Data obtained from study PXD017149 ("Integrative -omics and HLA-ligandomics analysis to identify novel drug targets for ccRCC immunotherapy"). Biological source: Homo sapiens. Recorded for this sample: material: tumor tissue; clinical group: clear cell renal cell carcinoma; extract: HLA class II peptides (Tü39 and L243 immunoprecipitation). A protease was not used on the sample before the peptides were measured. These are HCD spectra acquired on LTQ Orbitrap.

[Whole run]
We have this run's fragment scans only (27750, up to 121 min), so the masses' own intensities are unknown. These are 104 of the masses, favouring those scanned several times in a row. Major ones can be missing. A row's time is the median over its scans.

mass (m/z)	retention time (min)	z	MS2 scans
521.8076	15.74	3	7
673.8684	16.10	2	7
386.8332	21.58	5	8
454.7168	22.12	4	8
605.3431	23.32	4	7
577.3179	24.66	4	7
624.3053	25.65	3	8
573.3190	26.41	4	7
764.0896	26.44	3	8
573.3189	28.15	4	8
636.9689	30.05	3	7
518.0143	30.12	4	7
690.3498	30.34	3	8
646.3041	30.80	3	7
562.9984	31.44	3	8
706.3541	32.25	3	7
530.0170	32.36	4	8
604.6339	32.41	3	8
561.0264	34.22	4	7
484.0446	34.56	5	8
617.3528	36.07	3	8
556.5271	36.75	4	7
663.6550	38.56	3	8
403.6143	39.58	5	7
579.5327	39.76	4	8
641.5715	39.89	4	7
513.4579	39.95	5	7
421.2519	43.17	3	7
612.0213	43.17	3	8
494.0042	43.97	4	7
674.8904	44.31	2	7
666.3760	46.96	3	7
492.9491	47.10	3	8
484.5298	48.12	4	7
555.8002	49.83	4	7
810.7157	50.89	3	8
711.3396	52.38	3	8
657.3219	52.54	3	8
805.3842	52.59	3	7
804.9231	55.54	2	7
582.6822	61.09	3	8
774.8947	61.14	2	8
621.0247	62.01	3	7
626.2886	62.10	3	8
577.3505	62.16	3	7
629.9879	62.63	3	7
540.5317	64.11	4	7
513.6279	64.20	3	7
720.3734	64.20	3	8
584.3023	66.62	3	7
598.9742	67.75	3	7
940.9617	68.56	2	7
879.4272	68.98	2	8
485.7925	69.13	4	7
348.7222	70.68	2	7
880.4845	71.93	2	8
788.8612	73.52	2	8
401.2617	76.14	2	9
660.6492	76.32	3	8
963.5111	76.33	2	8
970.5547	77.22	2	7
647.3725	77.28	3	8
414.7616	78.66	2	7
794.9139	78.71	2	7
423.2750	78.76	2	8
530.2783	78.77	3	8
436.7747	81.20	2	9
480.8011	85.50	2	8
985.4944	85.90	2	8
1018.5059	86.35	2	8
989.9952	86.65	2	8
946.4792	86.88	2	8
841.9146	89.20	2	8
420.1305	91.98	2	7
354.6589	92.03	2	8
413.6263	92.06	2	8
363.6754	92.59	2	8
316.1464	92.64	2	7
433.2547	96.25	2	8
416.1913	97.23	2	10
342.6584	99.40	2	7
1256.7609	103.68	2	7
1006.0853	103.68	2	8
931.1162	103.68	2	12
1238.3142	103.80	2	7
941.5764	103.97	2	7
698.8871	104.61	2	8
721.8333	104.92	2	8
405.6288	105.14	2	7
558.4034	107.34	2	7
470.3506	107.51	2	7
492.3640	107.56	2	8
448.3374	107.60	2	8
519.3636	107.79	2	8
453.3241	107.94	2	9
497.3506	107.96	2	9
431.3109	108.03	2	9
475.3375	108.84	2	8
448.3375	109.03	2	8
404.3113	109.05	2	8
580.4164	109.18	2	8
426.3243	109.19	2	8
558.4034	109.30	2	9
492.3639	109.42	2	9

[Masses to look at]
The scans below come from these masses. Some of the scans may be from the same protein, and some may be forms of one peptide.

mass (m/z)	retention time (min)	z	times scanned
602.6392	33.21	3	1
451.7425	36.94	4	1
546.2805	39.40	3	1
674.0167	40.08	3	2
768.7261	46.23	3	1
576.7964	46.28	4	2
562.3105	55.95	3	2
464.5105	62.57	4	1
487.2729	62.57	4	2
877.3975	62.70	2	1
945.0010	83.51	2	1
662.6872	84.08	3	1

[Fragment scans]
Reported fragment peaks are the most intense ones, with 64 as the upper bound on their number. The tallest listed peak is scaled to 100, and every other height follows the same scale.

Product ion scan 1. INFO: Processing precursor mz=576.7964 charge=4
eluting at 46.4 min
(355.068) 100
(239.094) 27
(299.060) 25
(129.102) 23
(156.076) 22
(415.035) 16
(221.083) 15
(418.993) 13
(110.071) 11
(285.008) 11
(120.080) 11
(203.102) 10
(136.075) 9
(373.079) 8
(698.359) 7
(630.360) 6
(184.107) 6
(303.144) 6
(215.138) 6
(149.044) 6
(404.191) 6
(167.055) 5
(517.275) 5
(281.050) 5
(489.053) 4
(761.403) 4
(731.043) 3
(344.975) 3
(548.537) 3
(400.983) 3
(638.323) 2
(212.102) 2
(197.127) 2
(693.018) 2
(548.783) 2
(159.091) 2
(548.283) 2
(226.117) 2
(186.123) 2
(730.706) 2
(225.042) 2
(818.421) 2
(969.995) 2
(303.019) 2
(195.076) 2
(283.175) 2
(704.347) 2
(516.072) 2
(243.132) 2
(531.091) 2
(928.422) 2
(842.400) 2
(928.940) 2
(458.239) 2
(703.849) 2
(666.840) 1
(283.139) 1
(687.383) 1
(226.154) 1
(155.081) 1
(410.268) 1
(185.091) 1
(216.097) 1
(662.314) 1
Matches:
  NPPGKKEFMSQGNKMLLTFH	very strong, 99%
Source protein: Complement C1r subcomponent (C1R, P00736)
Fragment ions: 110.071 -> immonium H, 120.080 -> immonium F, 156.076 -> y1, 184.107 -> a2, 195.076 -> b2-NH3, 212.102 -> b2, 283.175 -> internal PGK, 303.144 -> y2, 404.191 -> y3, 517.275 -> y4, 548.283 -> y19 4+, 548.537 -> y19 4+ isotope, 548.783 -> y19 4+ 2nd isotope, 630.360 -> y5, 638.323 -> y11 2+, 687.383 -> internal PGKKEF, 698.359 -> y18 3+, 703.849 -> y12 2+, 704.347 -> y12 2+ isotope, 730.706 -> y19 3+, 731.043 -> y19 3+ isotope, 761.403 -> y6, 969.995 -> y16 2+

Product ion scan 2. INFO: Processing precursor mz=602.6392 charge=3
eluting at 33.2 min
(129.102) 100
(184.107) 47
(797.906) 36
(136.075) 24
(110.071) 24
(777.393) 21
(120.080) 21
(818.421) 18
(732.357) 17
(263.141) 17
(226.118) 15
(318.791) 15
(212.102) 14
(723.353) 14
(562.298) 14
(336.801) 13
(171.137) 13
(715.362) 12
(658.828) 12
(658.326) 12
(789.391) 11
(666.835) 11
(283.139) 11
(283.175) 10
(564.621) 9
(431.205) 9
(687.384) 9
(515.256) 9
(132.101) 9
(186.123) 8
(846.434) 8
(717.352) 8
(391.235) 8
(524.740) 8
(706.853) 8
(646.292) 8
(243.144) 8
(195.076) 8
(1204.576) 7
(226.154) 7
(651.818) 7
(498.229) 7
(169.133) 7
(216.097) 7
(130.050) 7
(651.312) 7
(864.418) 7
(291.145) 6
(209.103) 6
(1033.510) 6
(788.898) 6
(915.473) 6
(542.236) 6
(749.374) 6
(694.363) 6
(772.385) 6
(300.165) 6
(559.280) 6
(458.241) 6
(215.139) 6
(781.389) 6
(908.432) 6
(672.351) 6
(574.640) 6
Compared with scan 1, this peptide measures about 498.26 Da lighter. Recurring here: that scan's b2. Shifted by that mass, divided by the ion's charge: scan 1's y5 to 132.101 (y1 here), y6 to 263.141 (y2 here), y19 3+ to 564.621 (y15 3+ here).
Matches:
  NPPGKKEFMSQGNKML	very strong, 99%
Source protein: Complement C1r subcomponent (C1R, P00736)
Fragment ions: 120.080 -> immonium F, 132.101 -> y1, 184.107 -> a2, 195.076 -> b2-NH3, 212.102 -> b2, 263.141 -> y2, 283.175 -> internal PGK, 291.145 -> b3-H2O, 300.165 -> internal GNK, 391.235 -> y3, 431.205 -> internal GNKM, 515.256 -> b9 2+, 562.298 -> y5, 564.621 -> y15 3+, 651.312 -> b12 2+, 651.818 -> b12 2+ isotope, 687.384 -> internal PGKKEF, 749.374 -> y13 2+, 772.385 -> b14 2+, 777.393 -> y7, 788.898 -> y14-H2O 2+, 789.391 -> y14-NH3 2+, 797.906 -> y14 2+, 846.434 -> y15 2+, 908.432 -> y8

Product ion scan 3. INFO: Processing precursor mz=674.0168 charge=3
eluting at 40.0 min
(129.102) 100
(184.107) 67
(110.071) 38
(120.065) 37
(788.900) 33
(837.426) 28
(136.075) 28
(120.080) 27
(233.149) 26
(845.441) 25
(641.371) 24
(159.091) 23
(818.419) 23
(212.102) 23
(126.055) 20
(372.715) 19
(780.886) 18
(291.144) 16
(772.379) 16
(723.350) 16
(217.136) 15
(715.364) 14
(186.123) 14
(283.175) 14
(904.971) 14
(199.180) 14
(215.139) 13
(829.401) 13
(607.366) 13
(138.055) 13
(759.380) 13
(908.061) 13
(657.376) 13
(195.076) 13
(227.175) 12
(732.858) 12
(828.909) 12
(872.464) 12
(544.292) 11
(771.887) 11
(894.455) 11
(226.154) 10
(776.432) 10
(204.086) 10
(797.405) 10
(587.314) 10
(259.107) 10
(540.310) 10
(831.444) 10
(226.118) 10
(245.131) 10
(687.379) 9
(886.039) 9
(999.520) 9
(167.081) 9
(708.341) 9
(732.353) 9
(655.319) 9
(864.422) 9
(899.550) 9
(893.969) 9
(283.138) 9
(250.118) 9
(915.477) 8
Compared with scan 2, this peptide measures about 214.13 Da heavier. Shared peaks include scan 2's b2 and b14 2+. Moved by the same mass, divided by the ion's charge: that scan's y5 to 776.432 (y7 here), y14 2+ to 904.971 (y16 2+ here).
Matches:
  NPPGKKEFMSQGNKMLLT	strong, 90%
Source protein: Complement C1r subcomponent (C1R, P00736)
Fragment ions: 120.065 -> y1, 120.080 -> immonium F, 184.107 -> a2, 195.076 -> b2-NH3, 212.102 -> b2, 215.139 -> y2-H2O, 233.149 -> y2, 283.175 -> internal PGK, 291.144 -> b3-H2O, 540.310 -> internal PGKKE, 687.379 -> internal PGKKEF, 708.341 -> b13 2+, 772.379 -> b14 2+, 776.432 -> y7, 894.455 -> b16 2+, 904.971 -> y16 2+

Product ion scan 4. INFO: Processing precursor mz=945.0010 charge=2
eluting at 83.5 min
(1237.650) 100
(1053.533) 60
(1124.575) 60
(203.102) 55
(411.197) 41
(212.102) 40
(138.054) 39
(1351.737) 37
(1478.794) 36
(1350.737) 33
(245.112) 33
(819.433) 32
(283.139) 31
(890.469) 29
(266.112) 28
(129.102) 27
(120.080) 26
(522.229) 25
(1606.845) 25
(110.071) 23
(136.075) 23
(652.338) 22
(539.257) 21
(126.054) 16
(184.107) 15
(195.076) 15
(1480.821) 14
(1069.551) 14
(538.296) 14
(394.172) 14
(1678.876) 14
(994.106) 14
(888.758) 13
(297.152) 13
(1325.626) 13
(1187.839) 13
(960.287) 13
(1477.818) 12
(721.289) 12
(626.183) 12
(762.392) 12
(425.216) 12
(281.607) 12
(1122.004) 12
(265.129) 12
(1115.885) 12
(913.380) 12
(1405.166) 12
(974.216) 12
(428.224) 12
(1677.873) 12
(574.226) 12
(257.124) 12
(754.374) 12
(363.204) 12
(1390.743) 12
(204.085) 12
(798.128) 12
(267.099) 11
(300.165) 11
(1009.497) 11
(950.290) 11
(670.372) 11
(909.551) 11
Matches:
  NPAQQILAYAGFRLTPE	very strong, 99%
Source protein: Transmembrane protein 255B (TMEM255B, Q8WV15)
Fragment ions: 120.080 -> immonium F, 136.075 -> immonium Y, 184.107 -> a2, 195.076 -> b2-NH3, 212.102 -> b2, 245.112 -> y2, 257.124 -> internal QQ, 265.129 -> b3-H2O, 266.112 -> b3-NH3, 283.139 -> b3, 297.152 -> internal PAQ, 394.172 -> b4-NH3, 411.197 -> b4, 522.229 -> b5-NH3, 538.296 -> internal PAQQI, 539.257 -> b5, 652.338 -> b6, 819.433 -> y7, 890.469 -> y8, 1053.533 -> y9, 1124.575 -> y10, 1237.650 -> y11, 1350.737 -> y12, 1351.737 -> y12 isotope, 1478.794 -> y13, 1606.845 -> y14

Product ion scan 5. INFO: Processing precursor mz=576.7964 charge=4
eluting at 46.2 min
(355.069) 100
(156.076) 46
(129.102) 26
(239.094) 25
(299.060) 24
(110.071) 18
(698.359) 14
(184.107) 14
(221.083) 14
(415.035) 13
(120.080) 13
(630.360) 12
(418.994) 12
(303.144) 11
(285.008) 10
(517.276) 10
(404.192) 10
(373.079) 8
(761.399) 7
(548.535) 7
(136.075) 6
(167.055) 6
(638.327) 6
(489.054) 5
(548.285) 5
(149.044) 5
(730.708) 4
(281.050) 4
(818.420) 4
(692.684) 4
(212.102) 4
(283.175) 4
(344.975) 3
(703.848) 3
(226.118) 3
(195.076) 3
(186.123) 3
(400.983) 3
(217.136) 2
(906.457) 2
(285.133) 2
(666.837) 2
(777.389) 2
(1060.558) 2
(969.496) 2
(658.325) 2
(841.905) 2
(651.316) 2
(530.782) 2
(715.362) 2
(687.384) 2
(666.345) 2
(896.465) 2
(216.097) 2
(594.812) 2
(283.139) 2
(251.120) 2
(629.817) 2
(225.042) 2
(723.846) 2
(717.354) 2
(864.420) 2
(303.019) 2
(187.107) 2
The same precursor as scan 1 and at about the same time. The peaks in common include that scan's y4, y5, y6, y11 2+, y12 2+, y18 3+, y19 3+ and y19 4+.
Matches:
  NPPGKKEFMSQGNKMLLTFH	very strong, 99%
Source protein: Complement C1r subcomponent (C1R, P00736)
Fragment ions: 110.071 -> immonium H, 120.080 -> immonium F, 156.076 -> y1, 184.107 -> a2, 195.076 -> b2-NH3, 212.102 -> b2, 283.175 -> internal PGK, 285.133 -> y2-H2O, 303.144 -> y2, 404.192 -> y3, 517.276 -> y4, 530.782 -> y9 2+, 548.285 -> y19 4+, 548.535 -> y19 4+ isotope, 594.812 -> y10 2+, 629.817 -> y11-NH3 2+, 630.360 -> y5, 638.327 -> y11 2+, 651.316 -> b12 2+, 687.384 -> internal PGKKEF, 698.359 -> y18 3+, 703.848 -> y12 2+, 730.708 -> y19 3+, 761.399 -> y6, 777.389 -> y13 2+, 841.905 -> y14 2+, 1060.558 -> y9

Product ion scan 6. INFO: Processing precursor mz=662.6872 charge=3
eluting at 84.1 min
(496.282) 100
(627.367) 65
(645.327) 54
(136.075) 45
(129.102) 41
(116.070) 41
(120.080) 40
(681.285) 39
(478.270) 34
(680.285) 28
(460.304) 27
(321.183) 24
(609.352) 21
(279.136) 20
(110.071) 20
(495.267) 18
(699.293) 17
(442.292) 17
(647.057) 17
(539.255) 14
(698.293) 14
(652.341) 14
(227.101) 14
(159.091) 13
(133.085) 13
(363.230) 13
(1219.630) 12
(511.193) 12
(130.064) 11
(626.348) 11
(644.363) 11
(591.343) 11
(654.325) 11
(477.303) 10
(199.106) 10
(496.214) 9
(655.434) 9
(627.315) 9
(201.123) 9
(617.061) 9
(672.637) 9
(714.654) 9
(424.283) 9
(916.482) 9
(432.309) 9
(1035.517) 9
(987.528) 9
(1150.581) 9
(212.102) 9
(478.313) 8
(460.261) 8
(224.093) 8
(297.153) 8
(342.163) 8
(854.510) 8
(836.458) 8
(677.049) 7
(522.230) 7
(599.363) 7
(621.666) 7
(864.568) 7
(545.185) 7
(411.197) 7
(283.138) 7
Relative to scan 4, this peptide measures about 97.05 Da heavier. The peaks in common include that scan's b2, b3, b4, b5 and b6. Shifted by that mass: that scan's y2 to 342.163 (y3 here), y7 to 916.482 (y8 here), y8 to 987.528 (y9 here), y9 to 1150.581 (y10 here).
Matches:
  NPAQQILAYAGFRLTPEP	very strong, 99%
Source protein: Transmembrane protein 255B (TMEM255B, Q8WV15)
Fragment ions: 116.070 -> y1, 120.080 -> immonium F, 136.075 -> immonium Y, 212.102 -> b2, 227.101 -> y2-H2O, 283.138 -> b3, 297.153 -> internal PAQ, 342.163 -> y3, 411.197 -> b4, 522.230 -> b5-NH3, 539.255 -> b5, 652.341 -> b6, 836.458 -> b8, 916.482 -> y8, 987.528 -> y9, 1150.581 -> y10

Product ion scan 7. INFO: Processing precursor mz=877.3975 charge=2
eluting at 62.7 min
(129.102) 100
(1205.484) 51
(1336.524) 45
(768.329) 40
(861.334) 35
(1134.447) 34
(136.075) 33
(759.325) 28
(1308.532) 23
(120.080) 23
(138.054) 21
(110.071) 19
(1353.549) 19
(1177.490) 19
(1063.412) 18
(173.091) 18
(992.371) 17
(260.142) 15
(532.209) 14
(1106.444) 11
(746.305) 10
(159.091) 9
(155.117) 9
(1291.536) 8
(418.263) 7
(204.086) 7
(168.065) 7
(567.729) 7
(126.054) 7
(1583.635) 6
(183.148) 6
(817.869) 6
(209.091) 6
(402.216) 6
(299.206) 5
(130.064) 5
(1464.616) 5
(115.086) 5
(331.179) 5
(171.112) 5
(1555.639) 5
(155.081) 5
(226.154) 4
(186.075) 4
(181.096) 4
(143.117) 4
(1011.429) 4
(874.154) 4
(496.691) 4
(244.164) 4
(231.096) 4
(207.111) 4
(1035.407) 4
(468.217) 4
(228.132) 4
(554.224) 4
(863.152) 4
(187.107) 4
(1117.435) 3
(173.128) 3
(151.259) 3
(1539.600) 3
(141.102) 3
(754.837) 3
Matches:
  [Gln->pyro-Glu]-QAERYDDMAAAMKAVT	very strong, 99%
Source protein: 14-3-3 protein beta/alpha (YWHAB, P31946)
Fragment ions: 136.075 -> immonium Y, 143.117 -> internal AV-CO, 155.081 -> a2, 171.112 -> internal AV, 260.142 -> internal MK, 299.206 -> internal KAV, 331.179 -> internal AMK, 402.216 -> internal AAMK, 418.263 -> y4, 468.217 -> b4, 496.691 -> b8 2+, 532.209 -> b9 2+, 567.729 -> b10 2+, 746.305 -> b6, 759.325 -> b14-H2O 2+, 768.329 -> b14 2+, 817.869 -> b15 2+, 861.334 -> b7, 992.371 -> b8, 1063.412 -> b9, 1117.435 -> b10-NH3, 1134.447 -> b10, 1177.490 -> a11, 1205.484 -> b11, 1308.532 -> a12, 1336.524 -> b12, 1464.616 -> b13

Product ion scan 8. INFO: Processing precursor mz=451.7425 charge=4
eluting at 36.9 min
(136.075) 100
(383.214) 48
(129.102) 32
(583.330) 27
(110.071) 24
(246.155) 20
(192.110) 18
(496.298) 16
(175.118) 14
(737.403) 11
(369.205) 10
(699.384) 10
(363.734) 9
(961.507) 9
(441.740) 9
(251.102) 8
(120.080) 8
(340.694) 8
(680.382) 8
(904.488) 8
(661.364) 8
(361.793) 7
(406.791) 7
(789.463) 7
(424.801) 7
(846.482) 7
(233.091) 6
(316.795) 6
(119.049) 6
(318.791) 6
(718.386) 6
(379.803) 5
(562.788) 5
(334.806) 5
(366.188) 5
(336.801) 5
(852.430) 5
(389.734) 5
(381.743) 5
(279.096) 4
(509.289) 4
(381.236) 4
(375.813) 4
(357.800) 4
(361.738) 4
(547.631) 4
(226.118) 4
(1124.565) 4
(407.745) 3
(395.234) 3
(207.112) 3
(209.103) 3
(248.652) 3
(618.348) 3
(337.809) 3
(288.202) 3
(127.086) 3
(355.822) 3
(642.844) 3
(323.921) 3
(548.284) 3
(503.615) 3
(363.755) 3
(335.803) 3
Matches:
  YDKLRIYDGPSIHAR	very strong, 99%
Source protein: Cubilin (CUBN, O60494)
Fragment ions: 110.071 -> immonium H, 136.075 -> immonium Y, 175.118 -> y1, 192.110 -> y3 2+, 209.103 -> internal HA, 246.155 -> y2, 248.652 -> y4 2+, 251.102 -> a2, 279.096 -> b2, 340.694 -> y6 2+, 366.188 -> y3-NH3, 369.205 -> y7 2+, 383.214 -> y3, 395.234 -> b6 2+, 496.298 -> y4, 509.289 -> y13 3+, 547.631 -> y14 3+, 548.284 -> internal RIYD, 562.788 -> b9 2+, 583.330 -> y5, 642.844 -> y11 2+, 680.382 -> y6, 699.384 -> y12 2+, 737.403 -> y7, 789.463 -> b6, 852.430 -> y8, 1124.565 -> b9

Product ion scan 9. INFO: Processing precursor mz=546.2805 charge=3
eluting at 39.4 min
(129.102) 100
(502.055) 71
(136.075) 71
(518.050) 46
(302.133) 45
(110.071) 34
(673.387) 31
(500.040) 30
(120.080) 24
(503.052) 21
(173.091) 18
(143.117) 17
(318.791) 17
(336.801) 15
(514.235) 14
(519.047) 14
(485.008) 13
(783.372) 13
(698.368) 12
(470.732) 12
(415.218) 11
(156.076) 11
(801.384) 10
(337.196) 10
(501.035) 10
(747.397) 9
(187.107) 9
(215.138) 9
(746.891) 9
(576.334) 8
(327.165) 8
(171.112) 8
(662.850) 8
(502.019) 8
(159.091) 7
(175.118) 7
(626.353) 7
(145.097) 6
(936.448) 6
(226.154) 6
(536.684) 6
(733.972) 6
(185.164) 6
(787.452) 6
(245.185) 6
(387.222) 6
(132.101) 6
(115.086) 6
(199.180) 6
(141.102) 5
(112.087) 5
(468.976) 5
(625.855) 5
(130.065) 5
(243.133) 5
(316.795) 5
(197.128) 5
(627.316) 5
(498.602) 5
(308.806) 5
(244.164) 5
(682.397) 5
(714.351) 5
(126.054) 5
Matches:
  DRNQLSSYPSAALSK	strong, 90%
Source protein: Chondroadherin (CHAD, O15335)
Fragment ions: 112.087 -> immonium R-NH3, 129.102 -> y1-H2O, 136.075 -> immonium Y, 337.196 -> y7 2+, 514.235 -> b4, 576.334 -> y6, 627.316 -> b5, 673.387 -> y7, 714.351 -> b6, 783.372 -> b7-H2O, 801.384 -> b7

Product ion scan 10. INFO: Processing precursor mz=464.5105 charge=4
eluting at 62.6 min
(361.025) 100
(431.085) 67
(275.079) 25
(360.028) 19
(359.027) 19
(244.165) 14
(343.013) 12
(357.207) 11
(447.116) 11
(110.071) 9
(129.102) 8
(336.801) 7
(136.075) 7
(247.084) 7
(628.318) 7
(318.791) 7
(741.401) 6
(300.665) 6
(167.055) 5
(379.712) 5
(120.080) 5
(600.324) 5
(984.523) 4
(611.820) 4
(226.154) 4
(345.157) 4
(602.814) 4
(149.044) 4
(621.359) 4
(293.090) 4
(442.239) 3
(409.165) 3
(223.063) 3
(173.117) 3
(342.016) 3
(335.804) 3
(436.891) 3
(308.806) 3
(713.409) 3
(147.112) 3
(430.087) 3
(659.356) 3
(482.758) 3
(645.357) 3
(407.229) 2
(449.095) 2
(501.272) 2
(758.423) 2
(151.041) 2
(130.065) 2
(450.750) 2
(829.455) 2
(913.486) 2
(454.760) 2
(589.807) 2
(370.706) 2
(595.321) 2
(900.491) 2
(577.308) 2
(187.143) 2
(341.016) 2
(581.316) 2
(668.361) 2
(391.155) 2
Matches:
  LGDRWILTAAHTLYPK	moderate, 70%
  LGDRWILTAAHTIYPK	very weak, 30%
These differ only by I and L, which have the same mass.
Source protein: Complement C1r subcomponent (C1R, P00736) (or a close relative)
Fragment ions (top candidate): 110.071 -> immonium H, 129.102 -> y1-H2O, 136.075 -> immonium Y, 147.112 -> y1, 226.154 -> y2-H2O, 244.165 -> y2, 370.706 -> y6-H2O 2+, 379.712 -> y6 2+, 407.229 -> y3, 442.239 -> b4, 450.750 -> y8 2+, 501.272 -> y9 2+, 581.316 -> y15 3+, 600.324 -> a5, 621.359 -> y5, 628.318 -> b5, 659.356 -> b12-H2O 2+, 668.361 -> b12 2+, 713.409 -> a6, 741.401 -> b6, 758.423 -> y6, 829.455 -> y7, 900.491 -> y8

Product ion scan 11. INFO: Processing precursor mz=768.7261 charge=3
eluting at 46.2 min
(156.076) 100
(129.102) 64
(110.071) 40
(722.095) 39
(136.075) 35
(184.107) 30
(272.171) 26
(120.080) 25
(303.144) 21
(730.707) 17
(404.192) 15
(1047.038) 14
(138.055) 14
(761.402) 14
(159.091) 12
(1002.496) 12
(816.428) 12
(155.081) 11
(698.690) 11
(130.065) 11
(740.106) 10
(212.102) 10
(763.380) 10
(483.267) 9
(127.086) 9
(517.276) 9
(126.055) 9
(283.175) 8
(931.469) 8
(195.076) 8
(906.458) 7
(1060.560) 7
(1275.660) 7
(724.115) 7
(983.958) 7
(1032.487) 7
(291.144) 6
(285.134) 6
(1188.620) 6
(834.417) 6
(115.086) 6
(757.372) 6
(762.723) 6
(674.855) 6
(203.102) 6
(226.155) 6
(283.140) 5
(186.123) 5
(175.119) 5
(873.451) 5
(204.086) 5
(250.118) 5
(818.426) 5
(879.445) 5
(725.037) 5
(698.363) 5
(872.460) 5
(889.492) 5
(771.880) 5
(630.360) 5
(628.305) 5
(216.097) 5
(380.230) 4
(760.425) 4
The same neutral mass as scan 1, at another charge and at about the same time. Shared peaks include that scan's y1, y2, y3, y4, y5, y6, y18 3+ and y19 3+.
Matches:
  NPPGKKEFMSQGNKMLLTFH	very strong, 99%
Source protein: Complement C1r subcomponent (C1R, P00736)
Fragment ions: 110.071 -> immonium H, 120.080 -> immonium F, 127.086 -> internal PG-CO, 155.081 -> internal PG, 156.076 -> y1, 184.107 -> a2, 186.123 -> internal GK, 195.076 -> b2-NH3, 212.102 -> b2, 216.097 -> internal SQ, 283.175 -> internal PGK, 285.134 -> y2-H2O, 291.144 -> b3-H2O, 303.144 -> y2, 380.230 -> internal PPGK, 404.192 -> y3, 517.276 -> y4, 630.360 -> y5, 698.363 -> y18 3+, 730.707 -> y19 3+, 761.402 -> y6, 762.723 -> precursor-H2O 3+, 763.380 -> b14-H2O 2+, 872.460 -> y7-NH3, 889.492 -> y7, 1047.038 -> y18 2+, 1060.560 -> y9, 1188.620 -> y10, 1275.660 -> y11

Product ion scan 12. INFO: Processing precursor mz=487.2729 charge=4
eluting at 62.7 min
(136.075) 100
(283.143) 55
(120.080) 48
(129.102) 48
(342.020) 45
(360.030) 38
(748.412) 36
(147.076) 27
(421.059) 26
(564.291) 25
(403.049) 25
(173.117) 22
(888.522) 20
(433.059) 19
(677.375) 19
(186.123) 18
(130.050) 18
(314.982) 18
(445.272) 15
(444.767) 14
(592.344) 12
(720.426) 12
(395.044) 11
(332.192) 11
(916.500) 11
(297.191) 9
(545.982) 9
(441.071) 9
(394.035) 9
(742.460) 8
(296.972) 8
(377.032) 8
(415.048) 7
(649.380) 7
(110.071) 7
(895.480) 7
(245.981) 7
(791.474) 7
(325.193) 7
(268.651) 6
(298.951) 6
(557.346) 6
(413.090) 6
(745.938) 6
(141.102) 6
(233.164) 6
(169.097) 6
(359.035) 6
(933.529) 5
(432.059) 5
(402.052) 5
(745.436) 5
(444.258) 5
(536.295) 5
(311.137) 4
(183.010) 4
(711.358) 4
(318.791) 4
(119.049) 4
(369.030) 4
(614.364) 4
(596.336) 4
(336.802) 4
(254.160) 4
Matches:
  YFPRYFIAPAKFLGKQ	very strong, 99%
Source protein: Laminin subunit gamma-1 (LAMC1, P11047)
Fragment ions: 120.080 -> immonium F, 130.050 -> y1-NH3, 136.075 -> immonium Y, 141.102 -> internal AP-CO, 147.076 -> y1, 169.097 -> internal AP, 186.123 -> internal GK, 254.160 -> internal PR, 283.143 -> a2, 297.191 -> internal PAK, 311.137 -> b2, 332.192 -> y3, 444.258 -> internal PAKF, 444.767 -> y8 2+, 445.272 -> y4, 536.295 -> a4, 545.982 -> y14 3+, 557.346 -> internal PAKFL, 564.291 -> b4, 592.344 -> y5, 614.364 -> internal PAKFLG, 677.375 -> internal PRYFI, 748.412 -> internal PRYFIA, 791.474 -> y7, 888.522 -> y8

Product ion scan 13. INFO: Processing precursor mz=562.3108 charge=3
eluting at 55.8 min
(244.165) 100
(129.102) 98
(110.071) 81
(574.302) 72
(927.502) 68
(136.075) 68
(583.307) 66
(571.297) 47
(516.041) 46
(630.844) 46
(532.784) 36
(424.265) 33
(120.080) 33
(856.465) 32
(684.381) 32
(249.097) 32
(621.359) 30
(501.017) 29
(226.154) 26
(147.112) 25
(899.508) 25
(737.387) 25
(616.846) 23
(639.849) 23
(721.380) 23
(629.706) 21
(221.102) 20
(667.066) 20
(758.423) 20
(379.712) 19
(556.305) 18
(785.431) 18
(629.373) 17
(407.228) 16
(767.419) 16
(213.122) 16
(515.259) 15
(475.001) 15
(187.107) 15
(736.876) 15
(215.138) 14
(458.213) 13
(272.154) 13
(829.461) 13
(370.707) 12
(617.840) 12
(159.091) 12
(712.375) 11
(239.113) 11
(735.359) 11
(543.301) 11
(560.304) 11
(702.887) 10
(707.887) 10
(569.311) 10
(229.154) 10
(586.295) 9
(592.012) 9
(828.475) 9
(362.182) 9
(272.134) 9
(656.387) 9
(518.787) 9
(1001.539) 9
Matches:
  DRWILTAAHTLYPK	moderate, 70%
  DRWILTAAHTIYPK	very weak, 30%
These differ only by I and L, which have the same mass.
Source protein: Complement C1r subcomponent (C1R, P00736) (or a close relative)
Fragment ions (top candidate): 110.071 -> immonium H, 129.102 -> y1-H2O, 136.075 -> immonium Y, 147.112 -> y1, 159.091 -> immonium W, 215.138 -> internal LT, 221.102 -> internal HT-H2O, 226.154 -> y2-H2O, 239.113 -> internal HT, 244.165 -> y2, 272.134 -> b2, 370.707 -> y6-H2O 2+, 379.712 -> y6 2+, 407.228 -> y3, 458.213 -> b3, 515.259 -> internal HTLY, 532.784 -> b9 2+, 543.301 -> a4, 556.305 -> precursor-H2O 3+, 571.297 -> b4, 574.302 -> b10-H2O 2+, 583.307 -> b10 2+, 621.359 -> y5, 630.844 -> b11-H2O 2+, 639.849 -> b11 2+, 656.387 -> a5, 684.381 -> b5, 712.375 -> b12-H2O 2+, 721.380 -> b12 2+, 758.423 -> y6, 767.419 -> b6-H2O, 785.431 -> b6, 828.475 -> a7, 829.461 -> y7, 856.465 -> b7, 899.508 -> a8, 927.502 -> b8, 1001.539 -> y9

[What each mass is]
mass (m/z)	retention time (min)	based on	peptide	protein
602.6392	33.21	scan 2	NPPGKKEFMSQGNKML	C1R
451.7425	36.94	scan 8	YDKLRIYDGPSIHAR	CUBN
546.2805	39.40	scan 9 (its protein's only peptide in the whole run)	DRNQLSSYPSAALSK	CHAD (rests on one peptide)
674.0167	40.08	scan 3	NPPGKKEFMSQGNKMLLT	C1R
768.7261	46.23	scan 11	NPPGKKEFMSQGNKMLLTFH	C1R
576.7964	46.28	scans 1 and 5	NPPGKKEFMSQGNKMLLTFH	C1R
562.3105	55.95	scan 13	DRWILTAAHTLYPK (I or L uncertain)	C1R (or a close relative)
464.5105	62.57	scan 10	LGDRWILTAAHTLYPK (I or L uncertain)	C1R (or a close relative)
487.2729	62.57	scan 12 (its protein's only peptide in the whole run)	YFPRYFIAPAKFLGKQ	LAMC1 (rests on one peptide)
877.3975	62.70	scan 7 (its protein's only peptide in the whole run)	[Gln->pyro-Glu]-QAERYDDMAAAMKAVT	YWHAB (rests on one peptide)
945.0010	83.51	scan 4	NPAQQILAYAGFRLTPE	TMEM255B
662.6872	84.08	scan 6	NPAQQILAYAGFRLTPEP	TMEM255B

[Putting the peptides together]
- Scans 1, 2, 3, 5, 10, 11 and 13: 5 peptides of Complement C1r subcomponent (C1R, P00736). These scans cover residues 98-117 and 492-507 of its 705 residues. 2 of the peptides could also come from a close relative.
- Scans 4 and 6: 2 peptides of Transmembrane protein 255B (TMEM255B, Q8WV15). These scans cover residues 242-259 of its 326 residues.